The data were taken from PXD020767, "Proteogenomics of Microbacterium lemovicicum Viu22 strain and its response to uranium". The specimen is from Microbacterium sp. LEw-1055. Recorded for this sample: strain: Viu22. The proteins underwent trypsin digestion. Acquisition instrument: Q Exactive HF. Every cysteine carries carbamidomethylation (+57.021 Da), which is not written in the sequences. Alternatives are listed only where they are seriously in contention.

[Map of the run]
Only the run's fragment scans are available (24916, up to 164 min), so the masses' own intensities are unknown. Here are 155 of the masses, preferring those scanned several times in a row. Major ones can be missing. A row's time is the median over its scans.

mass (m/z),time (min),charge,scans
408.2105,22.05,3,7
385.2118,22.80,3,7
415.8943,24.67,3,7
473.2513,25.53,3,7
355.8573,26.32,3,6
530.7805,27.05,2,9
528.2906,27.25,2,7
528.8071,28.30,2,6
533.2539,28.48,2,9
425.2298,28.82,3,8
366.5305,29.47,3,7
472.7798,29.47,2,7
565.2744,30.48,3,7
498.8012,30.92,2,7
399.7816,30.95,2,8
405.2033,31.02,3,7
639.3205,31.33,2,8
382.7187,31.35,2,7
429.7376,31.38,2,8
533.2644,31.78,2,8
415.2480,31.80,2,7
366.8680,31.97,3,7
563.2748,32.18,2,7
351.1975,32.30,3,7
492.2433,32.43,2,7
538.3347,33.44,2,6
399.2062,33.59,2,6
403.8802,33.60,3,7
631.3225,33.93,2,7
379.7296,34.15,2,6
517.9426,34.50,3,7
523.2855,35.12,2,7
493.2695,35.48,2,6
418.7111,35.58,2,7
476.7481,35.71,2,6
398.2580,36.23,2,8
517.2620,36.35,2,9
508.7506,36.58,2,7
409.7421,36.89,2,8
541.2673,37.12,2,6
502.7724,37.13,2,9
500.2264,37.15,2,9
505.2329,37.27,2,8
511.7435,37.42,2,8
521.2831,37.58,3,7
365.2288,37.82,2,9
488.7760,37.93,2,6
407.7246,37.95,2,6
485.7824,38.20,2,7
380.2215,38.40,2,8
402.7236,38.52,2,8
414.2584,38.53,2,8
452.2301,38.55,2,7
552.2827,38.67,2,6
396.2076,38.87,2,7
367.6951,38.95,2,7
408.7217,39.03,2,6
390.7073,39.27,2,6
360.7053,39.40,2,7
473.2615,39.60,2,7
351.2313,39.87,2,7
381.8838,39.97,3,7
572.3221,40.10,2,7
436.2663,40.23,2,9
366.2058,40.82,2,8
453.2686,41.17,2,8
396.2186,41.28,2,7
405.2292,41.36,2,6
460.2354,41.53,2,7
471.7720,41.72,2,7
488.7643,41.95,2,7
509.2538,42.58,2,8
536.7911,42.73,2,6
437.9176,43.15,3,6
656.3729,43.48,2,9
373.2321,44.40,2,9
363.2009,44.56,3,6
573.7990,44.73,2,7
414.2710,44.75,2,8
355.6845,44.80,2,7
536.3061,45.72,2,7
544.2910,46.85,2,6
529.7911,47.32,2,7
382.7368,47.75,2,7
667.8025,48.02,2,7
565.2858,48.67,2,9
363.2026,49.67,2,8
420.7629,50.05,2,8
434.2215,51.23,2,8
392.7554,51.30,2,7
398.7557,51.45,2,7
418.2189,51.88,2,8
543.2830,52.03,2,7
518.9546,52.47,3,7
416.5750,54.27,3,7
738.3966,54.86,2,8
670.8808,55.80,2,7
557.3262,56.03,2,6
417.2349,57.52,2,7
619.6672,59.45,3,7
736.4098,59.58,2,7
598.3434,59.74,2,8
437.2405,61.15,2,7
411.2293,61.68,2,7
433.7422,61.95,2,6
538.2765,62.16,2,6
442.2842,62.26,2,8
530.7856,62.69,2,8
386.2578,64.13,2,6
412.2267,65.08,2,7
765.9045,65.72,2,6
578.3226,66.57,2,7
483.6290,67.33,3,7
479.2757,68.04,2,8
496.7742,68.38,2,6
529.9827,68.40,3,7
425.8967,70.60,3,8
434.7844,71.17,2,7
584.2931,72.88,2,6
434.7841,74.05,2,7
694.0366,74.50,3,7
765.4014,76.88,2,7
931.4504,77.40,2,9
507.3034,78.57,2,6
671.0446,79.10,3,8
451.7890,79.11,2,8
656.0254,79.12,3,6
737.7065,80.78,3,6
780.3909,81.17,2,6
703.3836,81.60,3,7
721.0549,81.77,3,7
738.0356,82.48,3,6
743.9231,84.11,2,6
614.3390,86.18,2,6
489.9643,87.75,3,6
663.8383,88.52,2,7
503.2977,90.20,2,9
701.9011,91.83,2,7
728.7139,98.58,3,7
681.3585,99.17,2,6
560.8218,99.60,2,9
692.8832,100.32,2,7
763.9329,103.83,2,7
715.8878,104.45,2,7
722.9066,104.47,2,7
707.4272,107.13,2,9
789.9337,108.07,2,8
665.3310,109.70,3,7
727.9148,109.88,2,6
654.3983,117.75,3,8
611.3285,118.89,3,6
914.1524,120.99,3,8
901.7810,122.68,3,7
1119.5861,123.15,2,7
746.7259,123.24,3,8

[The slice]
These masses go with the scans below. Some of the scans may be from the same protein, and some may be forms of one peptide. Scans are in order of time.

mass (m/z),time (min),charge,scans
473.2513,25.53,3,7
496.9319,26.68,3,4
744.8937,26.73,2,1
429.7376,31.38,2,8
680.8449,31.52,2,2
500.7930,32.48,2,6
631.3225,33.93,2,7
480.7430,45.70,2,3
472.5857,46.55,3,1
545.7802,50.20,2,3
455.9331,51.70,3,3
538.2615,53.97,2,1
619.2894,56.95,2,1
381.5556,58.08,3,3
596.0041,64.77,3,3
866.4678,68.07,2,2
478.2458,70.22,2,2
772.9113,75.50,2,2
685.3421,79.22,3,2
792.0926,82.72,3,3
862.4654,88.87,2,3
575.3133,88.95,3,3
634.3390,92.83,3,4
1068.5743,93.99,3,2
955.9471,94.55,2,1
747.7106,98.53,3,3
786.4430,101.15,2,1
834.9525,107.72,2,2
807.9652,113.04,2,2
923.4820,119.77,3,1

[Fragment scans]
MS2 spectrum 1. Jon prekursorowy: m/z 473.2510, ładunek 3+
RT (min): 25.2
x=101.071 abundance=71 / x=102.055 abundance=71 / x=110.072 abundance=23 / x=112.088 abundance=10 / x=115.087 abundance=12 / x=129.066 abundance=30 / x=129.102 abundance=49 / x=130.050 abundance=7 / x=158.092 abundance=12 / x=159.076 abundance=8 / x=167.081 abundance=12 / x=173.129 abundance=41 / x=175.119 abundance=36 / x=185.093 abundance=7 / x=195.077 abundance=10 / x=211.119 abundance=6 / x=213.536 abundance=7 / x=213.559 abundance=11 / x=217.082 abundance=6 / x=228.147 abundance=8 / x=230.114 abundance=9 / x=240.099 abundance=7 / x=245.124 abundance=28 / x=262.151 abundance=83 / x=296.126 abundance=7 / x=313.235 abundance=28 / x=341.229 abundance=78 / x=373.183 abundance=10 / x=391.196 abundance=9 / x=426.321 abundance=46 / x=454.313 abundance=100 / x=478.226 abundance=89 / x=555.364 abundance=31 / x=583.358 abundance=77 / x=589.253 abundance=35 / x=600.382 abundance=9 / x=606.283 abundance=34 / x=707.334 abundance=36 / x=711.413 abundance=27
Interpreted peaks:
mz,ion
175.119,y(1) +R
262.151,y(2) +S
391.196,y(3) +E
478.226,y(4) +S
606.283,y(5) +Q
707.334,y(6) +T
228.147,b(2) +RA
341.229,b(3) +L
454.313,b(4) +L
583.358,b(5) +E
711.413,b(6) +Q
158.092,y(1)-NH3
245.124,y(2)-NH3
373.183,y(3)-H2O
589.253,y(5)-NH3
211.119,b(2)-NH3
313.235,a(3)
426.321,a(4)
555.364,a(5)
217.082,int SE
230.114,int QT
101.071,immonium Q
102.055,immonium E
112.088,immonium R-NH3
Putative IDs: {"RALLEQTQSESR": "near certain"}
Source protein: Small ribosomal subunit protein bS1 (rpsA, A0A147FBD4, Microbacterium testaceum)

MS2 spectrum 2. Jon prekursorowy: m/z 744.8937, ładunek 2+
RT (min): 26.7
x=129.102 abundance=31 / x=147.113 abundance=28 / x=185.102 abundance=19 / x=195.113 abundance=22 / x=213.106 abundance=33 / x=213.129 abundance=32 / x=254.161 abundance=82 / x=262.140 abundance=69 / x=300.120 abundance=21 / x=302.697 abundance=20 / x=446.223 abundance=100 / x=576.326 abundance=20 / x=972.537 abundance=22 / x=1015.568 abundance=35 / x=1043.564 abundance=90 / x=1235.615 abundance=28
Interpreted peaks:
mz,ion
147.113,y(1) +K
262.140,y(2) +D
446.223,y(4) +PS
1235.615,y(12)
254.161,b(2) +PR
576.326,b(5) +PPQ
1043.564,b(10)
129.102,y(1)-H2O
1015.568,a(10)
195.113,int PP
300.120,int PSD
Putative IDs: {"PRPPQPVEAAPSDK": "very likely"}

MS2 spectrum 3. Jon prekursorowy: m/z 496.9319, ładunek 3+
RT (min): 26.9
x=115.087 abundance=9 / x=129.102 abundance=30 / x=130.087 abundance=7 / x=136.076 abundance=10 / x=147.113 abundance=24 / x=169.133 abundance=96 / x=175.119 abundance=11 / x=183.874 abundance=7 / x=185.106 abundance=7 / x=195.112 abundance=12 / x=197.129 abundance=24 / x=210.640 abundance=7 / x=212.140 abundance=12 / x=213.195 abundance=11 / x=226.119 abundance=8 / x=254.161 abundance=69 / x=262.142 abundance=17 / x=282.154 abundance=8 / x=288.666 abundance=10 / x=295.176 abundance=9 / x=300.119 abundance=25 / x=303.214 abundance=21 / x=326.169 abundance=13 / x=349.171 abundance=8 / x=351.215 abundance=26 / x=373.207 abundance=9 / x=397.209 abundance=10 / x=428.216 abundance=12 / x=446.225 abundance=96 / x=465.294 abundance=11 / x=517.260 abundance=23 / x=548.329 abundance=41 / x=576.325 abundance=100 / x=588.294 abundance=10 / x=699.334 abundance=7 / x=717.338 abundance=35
The same neutral mass as scan 2, in a different charge state and at about the same time. Shared peaks include scan 2's b(2), b(5), y(1), y(2) and y(4).
Interpreted peaks:
mz,ion
147.113,y(1) +K
262.142,y(2) +D
349.171,y(3) +S
446.225,y(4) +P
517.260,y(5) +A
588.294,y(6) +A
717.338,y(7) +E
254.161,b(2) +PR
351.215,b(3) +P
576.325,b(5) +PQ
288.666,b(5)++
129.102,y(1)-H2O
130.087,y(1)-NH3
428.216,y(4)-H2O
699.334,y(7)-H2O
548.329,a(5)
169.133,int PV-CO
195.112,int PP
197.129,int PV
226.119,int PQ
300.119,int PSD
326.169,int PVE
397.209,int PVEA
Putative IDs: {"PRPPQPVEAAPSDK": "near certain"}

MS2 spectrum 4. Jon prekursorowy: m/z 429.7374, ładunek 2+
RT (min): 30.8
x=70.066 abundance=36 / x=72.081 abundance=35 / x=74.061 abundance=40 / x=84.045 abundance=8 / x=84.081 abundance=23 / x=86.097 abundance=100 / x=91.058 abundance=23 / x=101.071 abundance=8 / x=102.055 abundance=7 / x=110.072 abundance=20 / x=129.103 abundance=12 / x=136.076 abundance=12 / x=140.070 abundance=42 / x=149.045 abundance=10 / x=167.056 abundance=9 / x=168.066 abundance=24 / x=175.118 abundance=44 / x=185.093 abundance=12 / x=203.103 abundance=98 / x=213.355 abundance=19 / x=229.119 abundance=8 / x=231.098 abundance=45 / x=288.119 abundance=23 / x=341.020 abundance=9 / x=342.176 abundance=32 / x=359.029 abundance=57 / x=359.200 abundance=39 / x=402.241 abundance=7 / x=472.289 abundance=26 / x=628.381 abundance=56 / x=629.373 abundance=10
Interpreted peaks:
mz,ion
175.118,y(1) +R
359.200,y(3) +PS
472.289,y(4) +I
628.381,y(6) +GV
231.098,b(2) +TE
288.119,b(3) +G
342.176,y(3)-NH3
74.061,a(1)
203.103,a(2)
185.093,int PS
70.066,immonium P
72.081,immonium V
84.045,immonium E-H2O
86.097,immonium L/I
102.055,immonium E
Putative IDs: {"TEGVIPSR": "near certain"}
Source protein: Small ribosomal subunit protein bS1 (rpsA, A0A147FBD4, Microbacterium testaceum)

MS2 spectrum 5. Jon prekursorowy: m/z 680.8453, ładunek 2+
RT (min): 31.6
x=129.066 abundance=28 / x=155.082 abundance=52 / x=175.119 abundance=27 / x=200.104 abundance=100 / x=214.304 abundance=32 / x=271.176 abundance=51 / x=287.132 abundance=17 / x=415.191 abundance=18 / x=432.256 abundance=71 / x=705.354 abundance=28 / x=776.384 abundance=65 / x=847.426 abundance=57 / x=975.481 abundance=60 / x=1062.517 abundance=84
Interpreted peaks:
mz,ion
175.119,y(1) +R
432.256,y(4) +SAV
705.354,y(7) +ASD
776.384,y(8) +A
847.426,y(9) +A
975.481,y(11) +GA
1062.517,y(12) +S
129.066,b(2) +AG
200.104,b(3) +A
287.132,int SGAA
Putative IDs: {"AGAVSGAAAASDSAVR": "near certain"}

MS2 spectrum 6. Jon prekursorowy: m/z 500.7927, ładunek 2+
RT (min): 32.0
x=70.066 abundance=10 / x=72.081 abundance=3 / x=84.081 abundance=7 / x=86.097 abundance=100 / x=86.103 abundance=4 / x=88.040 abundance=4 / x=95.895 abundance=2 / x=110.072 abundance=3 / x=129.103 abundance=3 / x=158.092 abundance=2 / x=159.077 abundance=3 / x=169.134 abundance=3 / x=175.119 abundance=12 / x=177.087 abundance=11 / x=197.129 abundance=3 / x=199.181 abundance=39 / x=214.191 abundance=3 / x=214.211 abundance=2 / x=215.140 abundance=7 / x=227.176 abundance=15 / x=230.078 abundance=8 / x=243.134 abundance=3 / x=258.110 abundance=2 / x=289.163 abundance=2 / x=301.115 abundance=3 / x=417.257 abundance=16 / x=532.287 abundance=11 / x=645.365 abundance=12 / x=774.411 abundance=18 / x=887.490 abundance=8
Interpreted peaks:
mz,ion
175.119,y(1) +R
289.163,y(2) +N
417.257,y(3) +K
532.287,y(4) +D
645.365,y(5) +L
774.411,y(6) +E
887.490,y(7) +L
227.176,b(2) +IL
158.092,y(1)-NH3
199.181,a(2)
215.140,int LE-CO
243.134,int LE
84.081,immonium K-NH3
86.097,immonium L/I
88.040,immonium D
Putative IDs: {"ILELDKNR": "near certain"}
Source protein: Small ribosomal subunit protein bS1 (rpsA, A0A147FBD4, Microbacterium testaceum)

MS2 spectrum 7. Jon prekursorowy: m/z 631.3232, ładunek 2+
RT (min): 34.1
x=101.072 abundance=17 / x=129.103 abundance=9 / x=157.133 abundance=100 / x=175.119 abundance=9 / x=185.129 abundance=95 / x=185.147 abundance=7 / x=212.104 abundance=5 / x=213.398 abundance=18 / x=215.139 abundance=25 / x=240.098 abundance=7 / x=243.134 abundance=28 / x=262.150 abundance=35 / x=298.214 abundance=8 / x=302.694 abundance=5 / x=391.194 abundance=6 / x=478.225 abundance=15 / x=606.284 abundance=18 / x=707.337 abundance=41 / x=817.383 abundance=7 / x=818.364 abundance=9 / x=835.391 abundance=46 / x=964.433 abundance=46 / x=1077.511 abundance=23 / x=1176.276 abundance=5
Compared with scan 1, this peptide measures about 156.10 Da lighter. Recurring here: scan 1's y(1), y(2), y(3), y(4), y(5) and y(6). Moved by the same mass: scan 1's b(3) to 185.129 (b(2) here), b(4) to 298.214 (b(3) here).
Interpreted peaks:
mz,ion
175.119,y(1) +R
262.150,y(2) +S
391.194,y(3) +E
478.225,y(4) +S
606.284,y(5) +Q
707.337,y(6) +T
835.391,y(7) +Q
964.433,y(8) +E
1077.511,y(9) +L
185.129,b(2) +AL
298.214,b(3) +L
817.383,y(7)-H2O
818.364,y(7)-NH3
157.133,a(2)
215.139,int LE-CO
243.134,int LE
101.072,immonium Q
Putative IDs: {"ALLEQTQSESR": "near certain"}
Source protein: Small ribosomal subunit protein bS1 (rpsA, A0A147FBD4, Microbacterium testaceum)

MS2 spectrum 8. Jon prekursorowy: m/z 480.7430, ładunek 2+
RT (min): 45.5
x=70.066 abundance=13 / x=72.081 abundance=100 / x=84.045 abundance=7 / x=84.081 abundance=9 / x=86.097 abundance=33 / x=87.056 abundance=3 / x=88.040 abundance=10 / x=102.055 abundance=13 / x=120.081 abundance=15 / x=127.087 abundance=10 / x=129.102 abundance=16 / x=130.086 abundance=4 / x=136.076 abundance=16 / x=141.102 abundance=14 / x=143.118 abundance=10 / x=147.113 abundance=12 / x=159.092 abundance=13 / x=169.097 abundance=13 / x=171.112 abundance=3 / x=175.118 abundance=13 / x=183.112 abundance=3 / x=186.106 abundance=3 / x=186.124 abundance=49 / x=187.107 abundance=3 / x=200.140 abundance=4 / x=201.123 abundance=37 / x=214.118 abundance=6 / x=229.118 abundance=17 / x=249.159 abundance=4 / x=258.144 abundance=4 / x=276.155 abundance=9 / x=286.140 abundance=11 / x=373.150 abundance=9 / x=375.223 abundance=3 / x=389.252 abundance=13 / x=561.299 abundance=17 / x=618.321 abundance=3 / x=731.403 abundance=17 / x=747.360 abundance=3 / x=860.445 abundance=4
Interpreted peaks:
mz,ion
147.113,y(1) +K
276.155,y(2) +E
375.223,y(3) +V
561.299,y(4) +W
618.321,y(5) +G
747.360,y(6) +E
214.118,b(2) +NV
129.102,y(1)-H2O
130.086,y(1)-NH3
258.144,y(2)-H2O
87.056,a(1)
186.124,a(2)
373.150,int EGW
72.081,immonium V
84.045,immonium E-H2O
84.081,immonium K-NH3
102.055,immonium E
159.092,immonium W
Putative IDs: {"NVEGWVEK": "near certain"}
Source protein: Bifunctional protein GlmU (glmU, A0A4Y3QIE7, Microbacterium testaceum)
Probable second peptide in the scan: VEGIGDTIR (2+, m/z 480.26): y(1) 175.118, b(2) 229.118, b(3) 286.140, y(3) 389.252, y(7) 731.403, y(8) 860.445

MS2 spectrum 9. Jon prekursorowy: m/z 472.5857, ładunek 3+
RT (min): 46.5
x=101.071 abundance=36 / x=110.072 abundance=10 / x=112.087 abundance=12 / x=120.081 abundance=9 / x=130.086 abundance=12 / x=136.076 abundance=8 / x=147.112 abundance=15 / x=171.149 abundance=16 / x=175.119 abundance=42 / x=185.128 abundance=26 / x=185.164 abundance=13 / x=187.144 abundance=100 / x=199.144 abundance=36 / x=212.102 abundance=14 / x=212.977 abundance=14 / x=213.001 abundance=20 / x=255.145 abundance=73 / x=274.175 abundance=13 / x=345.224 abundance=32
Interpreted peaks: none made
Putative IDs: unassigned

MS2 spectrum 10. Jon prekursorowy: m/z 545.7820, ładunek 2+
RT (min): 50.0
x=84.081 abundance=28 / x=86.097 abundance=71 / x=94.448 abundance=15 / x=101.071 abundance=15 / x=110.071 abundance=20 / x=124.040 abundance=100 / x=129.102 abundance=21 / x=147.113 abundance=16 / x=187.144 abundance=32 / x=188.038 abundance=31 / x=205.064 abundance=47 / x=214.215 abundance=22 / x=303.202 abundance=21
Interpreted peaks:
mz,ion
147.113,y(1) +K
303.202,y(3) +GV
205.064,b(2) +GM(ox)
129.102,y(1)-H2O
84.081,immonium K-NH3
86.097,immonium L/I
Putative IDs: {"GM(ox)LGNLADGVK": "very likely"}

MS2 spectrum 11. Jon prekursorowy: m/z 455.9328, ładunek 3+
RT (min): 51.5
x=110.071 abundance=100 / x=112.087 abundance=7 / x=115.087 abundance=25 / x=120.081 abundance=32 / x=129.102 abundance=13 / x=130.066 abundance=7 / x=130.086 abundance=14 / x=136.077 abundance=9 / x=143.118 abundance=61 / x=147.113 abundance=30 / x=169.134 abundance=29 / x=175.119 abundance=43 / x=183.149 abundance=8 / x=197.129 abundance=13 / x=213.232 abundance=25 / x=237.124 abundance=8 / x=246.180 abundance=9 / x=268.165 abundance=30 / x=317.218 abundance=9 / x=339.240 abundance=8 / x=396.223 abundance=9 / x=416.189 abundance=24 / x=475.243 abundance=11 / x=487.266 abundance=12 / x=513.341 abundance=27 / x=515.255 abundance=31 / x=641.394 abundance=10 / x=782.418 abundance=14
Interpreted peaks:
mz,ion
147.113,y(1) +K
246.180,y(2) +V
317.218,y(3) +A
513.341,y(5) +PV
641.394,y(7) +GA
416.189,b(4)
515.255,b(5) +V
782.418,b(8) +PLG
129.102,y(1)-H2O
130.086,y(1)-NH3
268.165,int PLG
112.087,immonium R-NH3
Putative IDs: {"DGSRVPLGAPVAVK": "near certain"}

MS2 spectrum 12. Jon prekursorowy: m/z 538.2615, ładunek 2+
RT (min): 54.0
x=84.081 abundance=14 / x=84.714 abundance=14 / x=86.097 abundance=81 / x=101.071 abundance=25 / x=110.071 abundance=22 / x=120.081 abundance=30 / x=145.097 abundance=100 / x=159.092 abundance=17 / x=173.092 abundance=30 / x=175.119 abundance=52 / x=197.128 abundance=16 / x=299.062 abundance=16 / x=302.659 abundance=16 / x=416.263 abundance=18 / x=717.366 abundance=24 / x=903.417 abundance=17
Interpreted peaks:
mz,ion
175.119,y(1) +R
416.263,y(3) +QL
717.366,y(5) +WD
903.417,y(7) +GE
173.092,b(2) +TA
145.097,a(2)
86.097,immonium L/I
101.071,immonium Q
159.092,immonium W
Putative IDs: {"TAGEWDQLR": "near certain"}

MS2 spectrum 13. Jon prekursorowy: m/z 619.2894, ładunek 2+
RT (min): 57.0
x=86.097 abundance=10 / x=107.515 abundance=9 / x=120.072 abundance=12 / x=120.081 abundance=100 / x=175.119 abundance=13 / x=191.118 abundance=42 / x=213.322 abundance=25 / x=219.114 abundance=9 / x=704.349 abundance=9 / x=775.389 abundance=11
Interpreted peaks:
mz,ion
175.119,y(1) +R
704.349,y(6)
775.389,y(7) +A
219.114,b(2) +AF
191.118,a(2)
86.097,immonium L/I
120.081,immonium F
Putative IDs: {"AFDEAESALER": "very likely"}

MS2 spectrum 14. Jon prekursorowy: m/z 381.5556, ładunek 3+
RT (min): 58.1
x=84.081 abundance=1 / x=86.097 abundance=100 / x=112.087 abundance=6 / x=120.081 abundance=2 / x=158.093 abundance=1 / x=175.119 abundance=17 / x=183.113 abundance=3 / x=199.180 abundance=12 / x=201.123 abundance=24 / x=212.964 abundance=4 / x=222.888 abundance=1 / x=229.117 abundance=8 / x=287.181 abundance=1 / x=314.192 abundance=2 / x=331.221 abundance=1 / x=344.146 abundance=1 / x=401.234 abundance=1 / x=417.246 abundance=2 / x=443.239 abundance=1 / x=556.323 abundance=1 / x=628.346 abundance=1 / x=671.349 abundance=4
Interpreted peaks:
mz,ion
175.119,y(1) +R
417.246,y(3) +EL
287.181,y(4)++ +R
229.117,b(2) +VE
344.146,b(3) +D
158.093,y(1)-NH3
556.323,y(4)-NH3
201.123,a(2)
86.097,immonium L/I
112.087,immonium R-NH3
Putative IDs: {"VEDLLRELR": "very likely", "IIDIDLERR": "long shot"}
Source protein: 2-amino-4-hydroxy-6-hydroxymethyldihydropteridine diphosphokinase (NS220_05320, A0A147EZY0, Microbacterium testaceum)

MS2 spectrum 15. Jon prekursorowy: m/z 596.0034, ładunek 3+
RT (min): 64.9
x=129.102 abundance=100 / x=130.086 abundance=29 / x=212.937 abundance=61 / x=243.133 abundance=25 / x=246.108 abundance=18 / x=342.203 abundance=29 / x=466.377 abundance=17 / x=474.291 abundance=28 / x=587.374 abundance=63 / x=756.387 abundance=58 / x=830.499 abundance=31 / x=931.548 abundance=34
Interpreted peaks:
mz,ion
474.291,y(4)
587.374,y(5) +I
830.499,y(8) +GSV
931.548,y(9) +T
756.387,b(7)
129.102,y(1)-H2O
130.086,y(1)-NH3
243.133,int IE
246.108,int TGS
342.203,int VIE
Putative IDs: {"IKENDGVVTGSVIEVVK": "very likely"}
Source protein: Small ribosomal subunit protein bS1 (rpsA, A0A147FBD4, Microbacterium testaceum)

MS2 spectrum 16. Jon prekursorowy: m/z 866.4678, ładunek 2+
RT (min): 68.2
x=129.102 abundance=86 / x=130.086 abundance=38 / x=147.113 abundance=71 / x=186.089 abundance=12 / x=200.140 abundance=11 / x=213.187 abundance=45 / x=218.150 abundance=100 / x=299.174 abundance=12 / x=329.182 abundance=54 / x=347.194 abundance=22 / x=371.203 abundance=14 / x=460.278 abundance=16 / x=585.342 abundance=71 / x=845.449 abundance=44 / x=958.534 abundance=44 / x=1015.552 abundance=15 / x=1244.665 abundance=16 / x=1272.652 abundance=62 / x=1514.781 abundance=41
Interpreted peaks:
mz,ion
147.113,y(1) +K
218.150,y(2) +A
347.194,y(3) +E
460.278,y(4) +I
371.203,b(3) +VRD
585.342,b(5) +LT
845.449,b(7) +PY
958.534,b(8) +L
1015.552,b(9) +G
1272.652,b(11) +QE
1514.781,b(13) +IE
129.102,y(1)-H2O
130.086,y(1)-NH3
200.140,y(2)-H2O
329.182,y(3)-H2O
1244.665,a(11)
186.089,int GQ
Putative IDs: {"VRDLTPYLGQEIEAK": "near certain"}
Source protein: Small ribosomal subunit protein bS1 (rpsA, A0A147FBD4, Microbacterium testaceum)

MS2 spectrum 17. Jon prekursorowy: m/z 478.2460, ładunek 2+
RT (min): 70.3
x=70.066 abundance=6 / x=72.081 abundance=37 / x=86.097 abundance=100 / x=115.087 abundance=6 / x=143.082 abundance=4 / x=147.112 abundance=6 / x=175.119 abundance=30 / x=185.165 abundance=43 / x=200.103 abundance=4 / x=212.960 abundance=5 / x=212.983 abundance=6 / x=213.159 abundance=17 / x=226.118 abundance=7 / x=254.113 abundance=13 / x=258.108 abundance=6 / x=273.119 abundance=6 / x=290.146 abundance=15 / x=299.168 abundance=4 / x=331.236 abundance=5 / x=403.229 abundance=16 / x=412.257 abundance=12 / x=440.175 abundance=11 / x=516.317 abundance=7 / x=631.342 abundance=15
Interpreted peaks:
mz,ion
175.119,y(1) +R
290.146,y(2) +D
403.229,y(3) +I
516.317,y(4) +L
631.342,y(5) +D
254.113,b(3) +(pyro)-QAA
440.175,b(5) +AD
273.119,y(2)-NH3
226.118,a(3)
115.087,int AA-CO
143.082,int AA
258.108,int AAD
86.097,immonium L/I
Putative IDs: {"(pyro)-QAAADLIDR": "near certain"}

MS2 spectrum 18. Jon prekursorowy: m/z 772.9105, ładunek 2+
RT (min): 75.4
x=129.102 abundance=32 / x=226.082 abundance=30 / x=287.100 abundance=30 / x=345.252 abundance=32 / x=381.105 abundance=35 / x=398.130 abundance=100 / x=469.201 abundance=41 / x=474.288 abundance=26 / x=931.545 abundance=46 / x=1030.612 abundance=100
Interpreted peaks:
mz,ion
345.252,y(3) +VVK
474.288,y(4) +E
931.545,y(9)
1030.612,y(10) +V
129.102,y(1)-H2O
226.082,b(2)-H2O
398.130,b(4)-H2O
287.100,int NDG
Putative IDs: {"ENDGVVTGSVIEVVK": "very likely"}
Source protein: Small ribosomal subunit protein bS1 (rpsA, A0A147FBD4, Microbacterium testaceum)

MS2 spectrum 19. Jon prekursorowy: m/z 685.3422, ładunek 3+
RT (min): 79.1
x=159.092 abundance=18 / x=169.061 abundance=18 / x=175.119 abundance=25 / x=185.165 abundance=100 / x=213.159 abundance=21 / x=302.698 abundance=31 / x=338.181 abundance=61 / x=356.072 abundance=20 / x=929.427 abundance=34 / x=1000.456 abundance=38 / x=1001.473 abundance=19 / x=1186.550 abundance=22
Interpreted peaks:
mz,ion
175.119,y(1) +R
338.181,y(2) +Y
929.427,y(8)
1000.456,y(9) +A
1186.550,y(10) +W
213.159,b(2) +LV
185.165,a(2)
159.092,immonium W
Putative IDs: {"LVGEGDAILWAGPGHQDYR": "very likely"}
Source protein: UDP-N-acetylmuramyl-tripeptide synthetase (murE, A0A147F6K2, Microbacterium testaceum)

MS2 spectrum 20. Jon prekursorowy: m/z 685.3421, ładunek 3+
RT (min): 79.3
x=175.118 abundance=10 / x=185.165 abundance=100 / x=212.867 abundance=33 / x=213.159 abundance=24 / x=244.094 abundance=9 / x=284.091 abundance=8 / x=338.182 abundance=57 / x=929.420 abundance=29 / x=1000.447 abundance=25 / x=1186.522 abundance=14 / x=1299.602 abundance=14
The same precursor as scan 19 and at about the same time. Shared peaks include scan 19's b(2), y(1), y(2), y(8) and y(9).
Interpreted peaks:
mz,ion
175.118,y(1) +R
338.182,y(2) +Y
929.420,y(8)
1000.447,y(9) +A
1186.522,y(10) +W
1299.602,y(11) +L
213.159,b(2) +LV
185.165,a(2)
244.094,int QD
Putative IDs: {"LVGEGDAILWAGPGHQDYR": "very likely"}
Source protein: UDP-N-acetylmuramyl-tripeptide synthetase (murE, A0A147F6K2, Microbacterium testaceum)

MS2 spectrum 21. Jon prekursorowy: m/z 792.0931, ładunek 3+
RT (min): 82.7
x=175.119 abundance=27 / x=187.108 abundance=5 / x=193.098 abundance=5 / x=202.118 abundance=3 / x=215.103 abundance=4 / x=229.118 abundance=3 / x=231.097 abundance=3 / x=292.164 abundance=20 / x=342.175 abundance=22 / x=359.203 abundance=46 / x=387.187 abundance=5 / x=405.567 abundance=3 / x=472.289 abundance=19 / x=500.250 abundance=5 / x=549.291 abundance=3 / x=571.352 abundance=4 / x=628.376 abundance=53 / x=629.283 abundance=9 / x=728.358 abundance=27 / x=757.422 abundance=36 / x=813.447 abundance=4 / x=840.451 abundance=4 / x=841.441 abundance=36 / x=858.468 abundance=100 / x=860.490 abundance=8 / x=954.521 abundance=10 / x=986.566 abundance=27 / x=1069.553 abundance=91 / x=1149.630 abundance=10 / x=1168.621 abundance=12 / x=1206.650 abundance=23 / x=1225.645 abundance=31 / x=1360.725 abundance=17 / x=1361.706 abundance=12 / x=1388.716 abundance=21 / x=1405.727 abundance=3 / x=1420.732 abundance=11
Interpreted peaks:
mz,ion
175.119,y(1) +R
359.203,y(3) +PS
472.289,y(4) +I
571.352,y(5) +V
628.376,y(6) +G
757.422,y(7) +E
858.468,y(8) +T
986.566,y(9) +K
1149.630,y(10) +Y
1206.650,y(11) +G
1420.732,y(13) +DV
229.118,b(2) +ID
500.250,b(4) +RD
629.283,b(5) +E
728.358,b(6) +V
841.441,b(7) +L
954.521,b(8) +L
1069.553,b(9) +D
1168.621,b(10) +V
1225.645,b(11) +G
1388.716,b(12) +Y
342.175,y(3)-NH3
840.451,y(8)-H2O
813.447,a(7)
187.108,int DV-CO
215.103,int DV
231.097,int TE
292.164,int YK
387.187,int TEGV
Putative IDs: {"IDRDEVLLDVGYKTEGVIPSR": "toss-up", "IDRDEVLIDVGYKTEGVIPSR": "toss-up"}
Source protein: Small ribosomal subunit protein bS1 (rpsA, A0A147FBD4, Microbacterium testaceum)

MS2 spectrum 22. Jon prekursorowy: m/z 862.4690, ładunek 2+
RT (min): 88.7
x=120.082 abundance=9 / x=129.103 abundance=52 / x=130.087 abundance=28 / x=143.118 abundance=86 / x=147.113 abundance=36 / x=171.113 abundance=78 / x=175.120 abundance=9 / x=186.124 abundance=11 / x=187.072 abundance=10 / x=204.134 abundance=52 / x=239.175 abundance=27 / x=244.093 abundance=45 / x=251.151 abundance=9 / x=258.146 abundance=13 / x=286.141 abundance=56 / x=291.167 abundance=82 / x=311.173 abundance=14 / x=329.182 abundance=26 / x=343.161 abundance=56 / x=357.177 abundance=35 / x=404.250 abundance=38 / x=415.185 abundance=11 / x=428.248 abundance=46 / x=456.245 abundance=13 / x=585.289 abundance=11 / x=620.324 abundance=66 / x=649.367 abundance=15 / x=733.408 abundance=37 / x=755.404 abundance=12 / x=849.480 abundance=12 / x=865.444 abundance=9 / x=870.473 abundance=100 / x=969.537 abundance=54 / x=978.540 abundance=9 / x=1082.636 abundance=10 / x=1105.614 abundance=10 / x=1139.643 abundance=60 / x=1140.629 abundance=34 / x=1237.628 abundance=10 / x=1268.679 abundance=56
Interpreted peaks:
mz,ion
147.113,y(1) +K
204.134,y(2) +G
291.167,y(3) +S
404.250,y(4) +L
620.324,y(6) +SE
733.408,y(7) +I
870.473,y(8) +H
969.537,y(9) +V
1139.643,y(11) +GL
1268.679,y(12) +E
171.113,b(2) +VA
286.141,b(3) +D
343.161,b(4) +G
456.245,b(5) +I
585.289,b(6) +E
129.103,y(1)-H2O
130.087,y(1)-NH3
186.124,y(2)-H2O
143.118,a(2)
258.146,a(3)
428.248,a(5)
187.072,int AD
244.093,int ADG
251.151,int HI
357.177,int ADGI
415.185,int DGIE
Putative IDs: {"VADGIEGLVHISELSGK": "near certain"}
Source protein: Small ribosomal subunit protein bS1 (rpsA, A0A147FBD4, Microbacterium testaceum)

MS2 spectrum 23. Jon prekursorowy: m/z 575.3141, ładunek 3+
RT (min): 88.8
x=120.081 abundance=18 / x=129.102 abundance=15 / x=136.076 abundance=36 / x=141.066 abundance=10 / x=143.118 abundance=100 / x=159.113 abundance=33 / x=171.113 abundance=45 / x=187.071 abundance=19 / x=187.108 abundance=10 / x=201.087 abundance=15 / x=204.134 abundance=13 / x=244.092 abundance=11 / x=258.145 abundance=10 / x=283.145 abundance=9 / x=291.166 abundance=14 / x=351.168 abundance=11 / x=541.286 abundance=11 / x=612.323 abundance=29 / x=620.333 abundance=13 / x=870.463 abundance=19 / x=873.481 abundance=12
The same neutral mass as scan 22, at another charge and at about the same time. Recurring here: scan 22's b(2), y(2), y(3) and y(8).
Interpreted peaks:
mz,ion
204.134,y(2) +GK
291.166,y(3) +S
870.463,y(8)
171.113,b(2) +VA
129.102,y(1)-H2O
187.108,y(2)-NH3
143.118,a(2)
258.145,a(3)
187.071,int AD
244.092,int ADG
Putative IDs: {"VADGIEGLVHISELSGK": "very likely"}
Source protein: Small ribosomal subunit protein bS1 (rpsA, A0A147FBD4, Microbacterium testaceum)

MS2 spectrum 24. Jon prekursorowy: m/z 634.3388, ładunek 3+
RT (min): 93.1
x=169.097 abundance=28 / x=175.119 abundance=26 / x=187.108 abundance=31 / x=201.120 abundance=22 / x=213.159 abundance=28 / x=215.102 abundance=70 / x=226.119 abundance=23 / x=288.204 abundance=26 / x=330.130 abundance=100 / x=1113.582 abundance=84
Interpreted peaks:
mz,ion
175.119,y(1) +R
288.204,y(2) +L
1113.582,y(9)
215.102,b(2) +VD
330.130,b(3) +D
187.108,a(2)
213.159,int VI
226.119,int PQ
Putative IDs: {"VDDVIVFPQLDKDELR": "very likely"}

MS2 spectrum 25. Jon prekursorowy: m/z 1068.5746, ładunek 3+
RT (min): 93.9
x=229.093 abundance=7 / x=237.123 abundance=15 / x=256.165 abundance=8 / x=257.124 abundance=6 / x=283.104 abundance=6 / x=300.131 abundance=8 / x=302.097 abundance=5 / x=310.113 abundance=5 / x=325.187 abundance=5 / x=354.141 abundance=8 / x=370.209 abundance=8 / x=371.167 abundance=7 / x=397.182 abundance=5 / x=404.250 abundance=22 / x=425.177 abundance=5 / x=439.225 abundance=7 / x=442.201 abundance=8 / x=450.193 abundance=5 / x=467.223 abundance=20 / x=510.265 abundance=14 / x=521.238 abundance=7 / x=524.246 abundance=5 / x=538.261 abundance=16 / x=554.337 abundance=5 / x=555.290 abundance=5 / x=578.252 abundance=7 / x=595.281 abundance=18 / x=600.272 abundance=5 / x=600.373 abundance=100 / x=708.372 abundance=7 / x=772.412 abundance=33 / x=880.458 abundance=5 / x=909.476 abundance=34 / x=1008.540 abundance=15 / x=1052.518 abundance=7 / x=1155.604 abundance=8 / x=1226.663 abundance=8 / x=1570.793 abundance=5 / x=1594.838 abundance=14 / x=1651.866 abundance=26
Interpreted peaks:
mz,ion
404.250,y(4)
600.373,y(6) +PV
772.412,y(8) +GD
909.476,y(9) +H
1008.540,y(10) +V
1155.604,y(11) +F
1226.663,y(12) +A
1594.838,y(16)
1651.866,y(17) +G
256.165,b(3) +IAA
370.209,b(4) +N
555.290,b(6) +NA
467.223,b(5)-NH3
538.261,b(6)-NH3
595.281,b(7)-NH3
708.372,b(8)-NH3
880.458,b(10)-NH3
229.093,int NN
257.124,int AAN
300.131,int ANN
302.097,int DEG
310.113,int HGD
371.167,int AANN
Putative IDs: {"IAANNAGITALDEGLKGPSAIAFVHGDPVSVAK": "very likely"}

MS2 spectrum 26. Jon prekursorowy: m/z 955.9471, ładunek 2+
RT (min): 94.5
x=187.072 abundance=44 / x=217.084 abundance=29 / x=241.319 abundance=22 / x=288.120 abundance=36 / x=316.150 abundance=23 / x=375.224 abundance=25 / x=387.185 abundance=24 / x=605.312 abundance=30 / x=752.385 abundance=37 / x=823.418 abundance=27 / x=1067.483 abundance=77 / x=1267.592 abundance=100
Interpreted peaks:
mz,ion
375.224,y(3) +VEK
605.312,y(5) +TE
752.385,y(6) +F
823.418,y(7) +A
1067.483,y(9) +DE
1267.592,y(11) +SL
187.072,b(2) +AD
387.185,b(4) +VT
288.120,int TDA
316.150,int DVT
Putative IDs: {"ADVTDAASLDEAFTEVEK": "very likely"}

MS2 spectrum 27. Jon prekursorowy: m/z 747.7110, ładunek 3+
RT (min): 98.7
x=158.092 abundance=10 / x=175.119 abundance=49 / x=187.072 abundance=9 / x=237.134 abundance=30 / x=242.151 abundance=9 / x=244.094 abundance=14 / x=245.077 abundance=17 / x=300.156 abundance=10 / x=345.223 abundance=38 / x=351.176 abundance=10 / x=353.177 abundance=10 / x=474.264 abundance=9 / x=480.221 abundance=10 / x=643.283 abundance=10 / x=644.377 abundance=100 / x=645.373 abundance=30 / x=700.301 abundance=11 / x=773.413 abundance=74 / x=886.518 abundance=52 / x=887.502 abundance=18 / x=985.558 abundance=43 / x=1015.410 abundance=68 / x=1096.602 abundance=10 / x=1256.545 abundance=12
Interpreted peaks:
mz,ion
175.119,y(1) +R
345.223,y(3) +AV
474.264,y(4) +E
644.377,y(6) +GL
773.413,y(7) +E
985.558,y(9) +VL
237.134,b(2) +VH
351.176,b(3) +N
480.221,b(4) +E
643.283,b(5) +Y
700.301,b(6) +G
1015.410,b(9) +ADE
1256.545,b(11) +IQ
158.092,y(1)-NH3
1096.602,y(10)-NH3
187.072,int AD
242.151,int IQ
244.094,int NE
245.077,int DE
300.156,int LEG
Putative IDs: {"VHNEYGADEIQVLEGLEAVR": "near certain"}

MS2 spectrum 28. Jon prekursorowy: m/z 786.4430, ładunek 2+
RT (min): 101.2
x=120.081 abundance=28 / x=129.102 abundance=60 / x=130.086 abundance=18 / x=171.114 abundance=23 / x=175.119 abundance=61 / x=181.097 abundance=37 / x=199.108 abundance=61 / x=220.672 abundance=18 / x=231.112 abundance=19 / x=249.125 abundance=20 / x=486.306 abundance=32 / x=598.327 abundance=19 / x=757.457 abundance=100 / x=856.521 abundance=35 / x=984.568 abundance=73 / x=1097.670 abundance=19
Interpreted peaks:
mz,ion
175.119,y(1) +R
486.306,y(4) +PTL
757.457,y(7) +SIA
856.521,y(8) +V
984.568,y(9) +Q
1097.670,y(10) +L
249.125,a(2)
171.114,int PT-CO
181.097,int PT-H2O
199.108,int PT
120.081,immonium F
Putative IDs: {"EFPTLQVSIAPTLR": "very likely"}

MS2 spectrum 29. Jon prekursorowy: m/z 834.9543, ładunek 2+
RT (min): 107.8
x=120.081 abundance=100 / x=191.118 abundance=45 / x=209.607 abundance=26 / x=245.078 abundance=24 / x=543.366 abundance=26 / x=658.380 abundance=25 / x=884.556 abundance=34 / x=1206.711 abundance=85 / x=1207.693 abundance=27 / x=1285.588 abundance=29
Interpreted peaks:
mz,ion
543.366,y(5)
658.380,y(6) +D
884.556,y(8) +LI
1206.711,y(12)
191.118,a(2)
245.078,int DE
120.081,immonium F
Putative IDs: {"AFDEPGPALIDVVVAR": "very likely"}

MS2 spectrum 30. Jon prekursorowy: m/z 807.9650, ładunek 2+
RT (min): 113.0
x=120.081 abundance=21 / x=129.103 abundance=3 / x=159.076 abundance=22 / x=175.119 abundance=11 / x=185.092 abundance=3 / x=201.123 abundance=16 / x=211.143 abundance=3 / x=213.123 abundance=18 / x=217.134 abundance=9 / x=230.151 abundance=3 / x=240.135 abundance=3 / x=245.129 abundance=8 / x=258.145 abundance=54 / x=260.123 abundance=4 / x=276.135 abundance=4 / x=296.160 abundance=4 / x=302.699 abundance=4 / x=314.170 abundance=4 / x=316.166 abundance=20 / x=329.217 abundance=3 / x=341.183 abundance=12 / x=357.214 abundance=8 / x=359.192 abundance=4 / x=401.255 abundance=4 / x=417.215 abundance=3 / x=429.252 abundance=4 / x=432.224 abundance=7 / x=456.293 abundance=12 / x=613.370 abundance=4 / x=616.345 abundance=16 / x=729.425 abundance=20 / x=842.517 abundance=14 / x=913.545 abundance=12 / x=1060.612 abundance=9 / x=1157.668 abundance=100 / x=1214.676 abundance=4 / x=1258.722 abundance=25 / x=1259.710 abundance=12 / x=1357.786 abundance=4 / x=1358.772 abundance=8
Interpreted peaks:
mz,ion
175.119,y(1) +R
432.224,y(3) +QE
616.345,y(5) +AL
729.425,y(6) +I
842.517,y(7) +I
913.545,y(8) +A
1060.612,y(9) +F
1157.668,y(10) +P
1258.722,y(11) +T
1357.786,y(12) +V
159.076,b(2) +TG
258.145,b(3) +V
357.214,b(4) +V
240.135,b(3)-H2O
230.151,a(3)
329.217,a(4)
201.123,int VT
217.134,int PF-CO
245.129,int PF
316.166,int PFA
417.215,int TPFA
429.252,int PFAI
613.370,int PFAIIA
120.081,immonium F
Putative IDs: {"TGVVTPFAIIALQER": "near certain"}

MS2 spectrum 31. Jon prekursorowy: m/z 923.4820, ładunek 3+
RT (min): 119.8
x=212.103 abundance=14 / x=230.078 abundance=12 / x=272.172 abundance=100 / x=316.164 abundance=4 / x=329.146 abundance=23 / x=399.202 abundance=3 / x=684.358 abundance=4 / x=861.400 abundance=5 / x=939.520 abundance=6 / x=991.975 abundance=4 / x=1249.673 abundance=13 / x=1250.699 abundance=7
Interpreted peaks:
mz,ion
272.172,y(2) +PR
684.358,y(6)
939.520,y(9) +GVV
1249.673,y(12) +PNV
230.078,b(2) +ND
329.146,b(3) +V
861.400,b(8)
212.103,int PN
316.164,int PFA
Putative IDs: {"NDVLAANYPFATIEPNVGVVSLPDPR": "very likely"}

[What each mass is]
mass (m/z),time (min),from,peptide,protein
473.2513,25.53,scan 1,RALLEQTQSESR,rpsA
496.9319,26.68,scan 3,PRPPQPVEAAPSDK,-
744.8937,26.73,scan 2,PRPPQPVEAAPSDK,-
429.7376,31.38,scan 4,TEGVIPSR,rpsA
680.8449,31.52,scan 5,AGAVSGAAAASDSAVR,-
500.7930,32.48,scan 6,ILELDKNR,rpsA
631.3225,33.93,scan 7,ALLEQTQSESR,rpsA
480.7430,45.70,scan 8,NVEGWVEK,glmU
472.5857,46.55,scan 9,no label,-
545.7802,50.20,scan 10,GM(ox)LGNLADGVK,-
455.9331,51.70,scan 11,DGSRVPLGAPVAVK,-
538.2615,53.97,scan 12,TAGEWDQLR,-
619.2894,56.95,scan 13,AFDEAESALER,-
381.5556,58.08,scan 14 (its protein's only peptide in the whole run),VEDLLRELR,2-amino-4-hydroxy-6-hydroxymethyldihydropteridine diphosphokinase (A0A147EZY0) (rests on one peptide)
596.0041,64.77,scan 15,IKENDGVVTGSVIEVVK,rpsA
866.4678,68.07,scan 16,VRDLTPYLGQEIEAK,rpsA
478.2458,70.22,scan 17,(pyro)-QAAADLIDR,-
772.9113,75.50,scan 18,ENDGVVTGSVIEVVK,rpsA
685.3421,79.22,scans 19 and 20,LVGEGDAILWAGPGHQDYR,murE
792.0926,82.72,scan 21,IDRDEVLLDVGYKTEGVIPSR (I or L uncertain),rpsA
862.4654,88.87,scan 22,VADGIEGLVHISELSGK,rpsA
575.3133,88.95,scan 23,VADGIEGLVHISELSGK,rpsA
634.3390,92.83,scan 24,VDDVIVFPQLDKDELR,-
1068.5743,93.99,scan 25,IAANNAGITALDEGLKGPSAIAFVHGDPVSVAK,-
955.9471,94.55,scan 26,ADVTDAASLDEAFTEVEK,-
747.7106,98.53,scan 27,VHNEYGADEIQVLEGLEAVR,-
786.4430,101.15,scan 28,EFPTLQVSIAPTLR,-
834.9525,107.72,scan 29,AFDEPGPALIDVVVAR,-
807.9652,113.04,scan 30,TGVVTPFAIIALQER,-
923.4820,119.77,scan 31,NDVLAANYPFATIEPNVGVVSLPDPR,-

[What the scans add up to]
- Scans 1, 4, 6, 7, 15, 16, 18, 21, 22 and 23: 9 peptides of Small ribosomal subunit protein bS1 (rpsA, A0A147FBD4, Microbacterium testaceum). These scans cover residues 48-68, 121-137, 160-182, 190-201 and 315-331 of its 484 residues.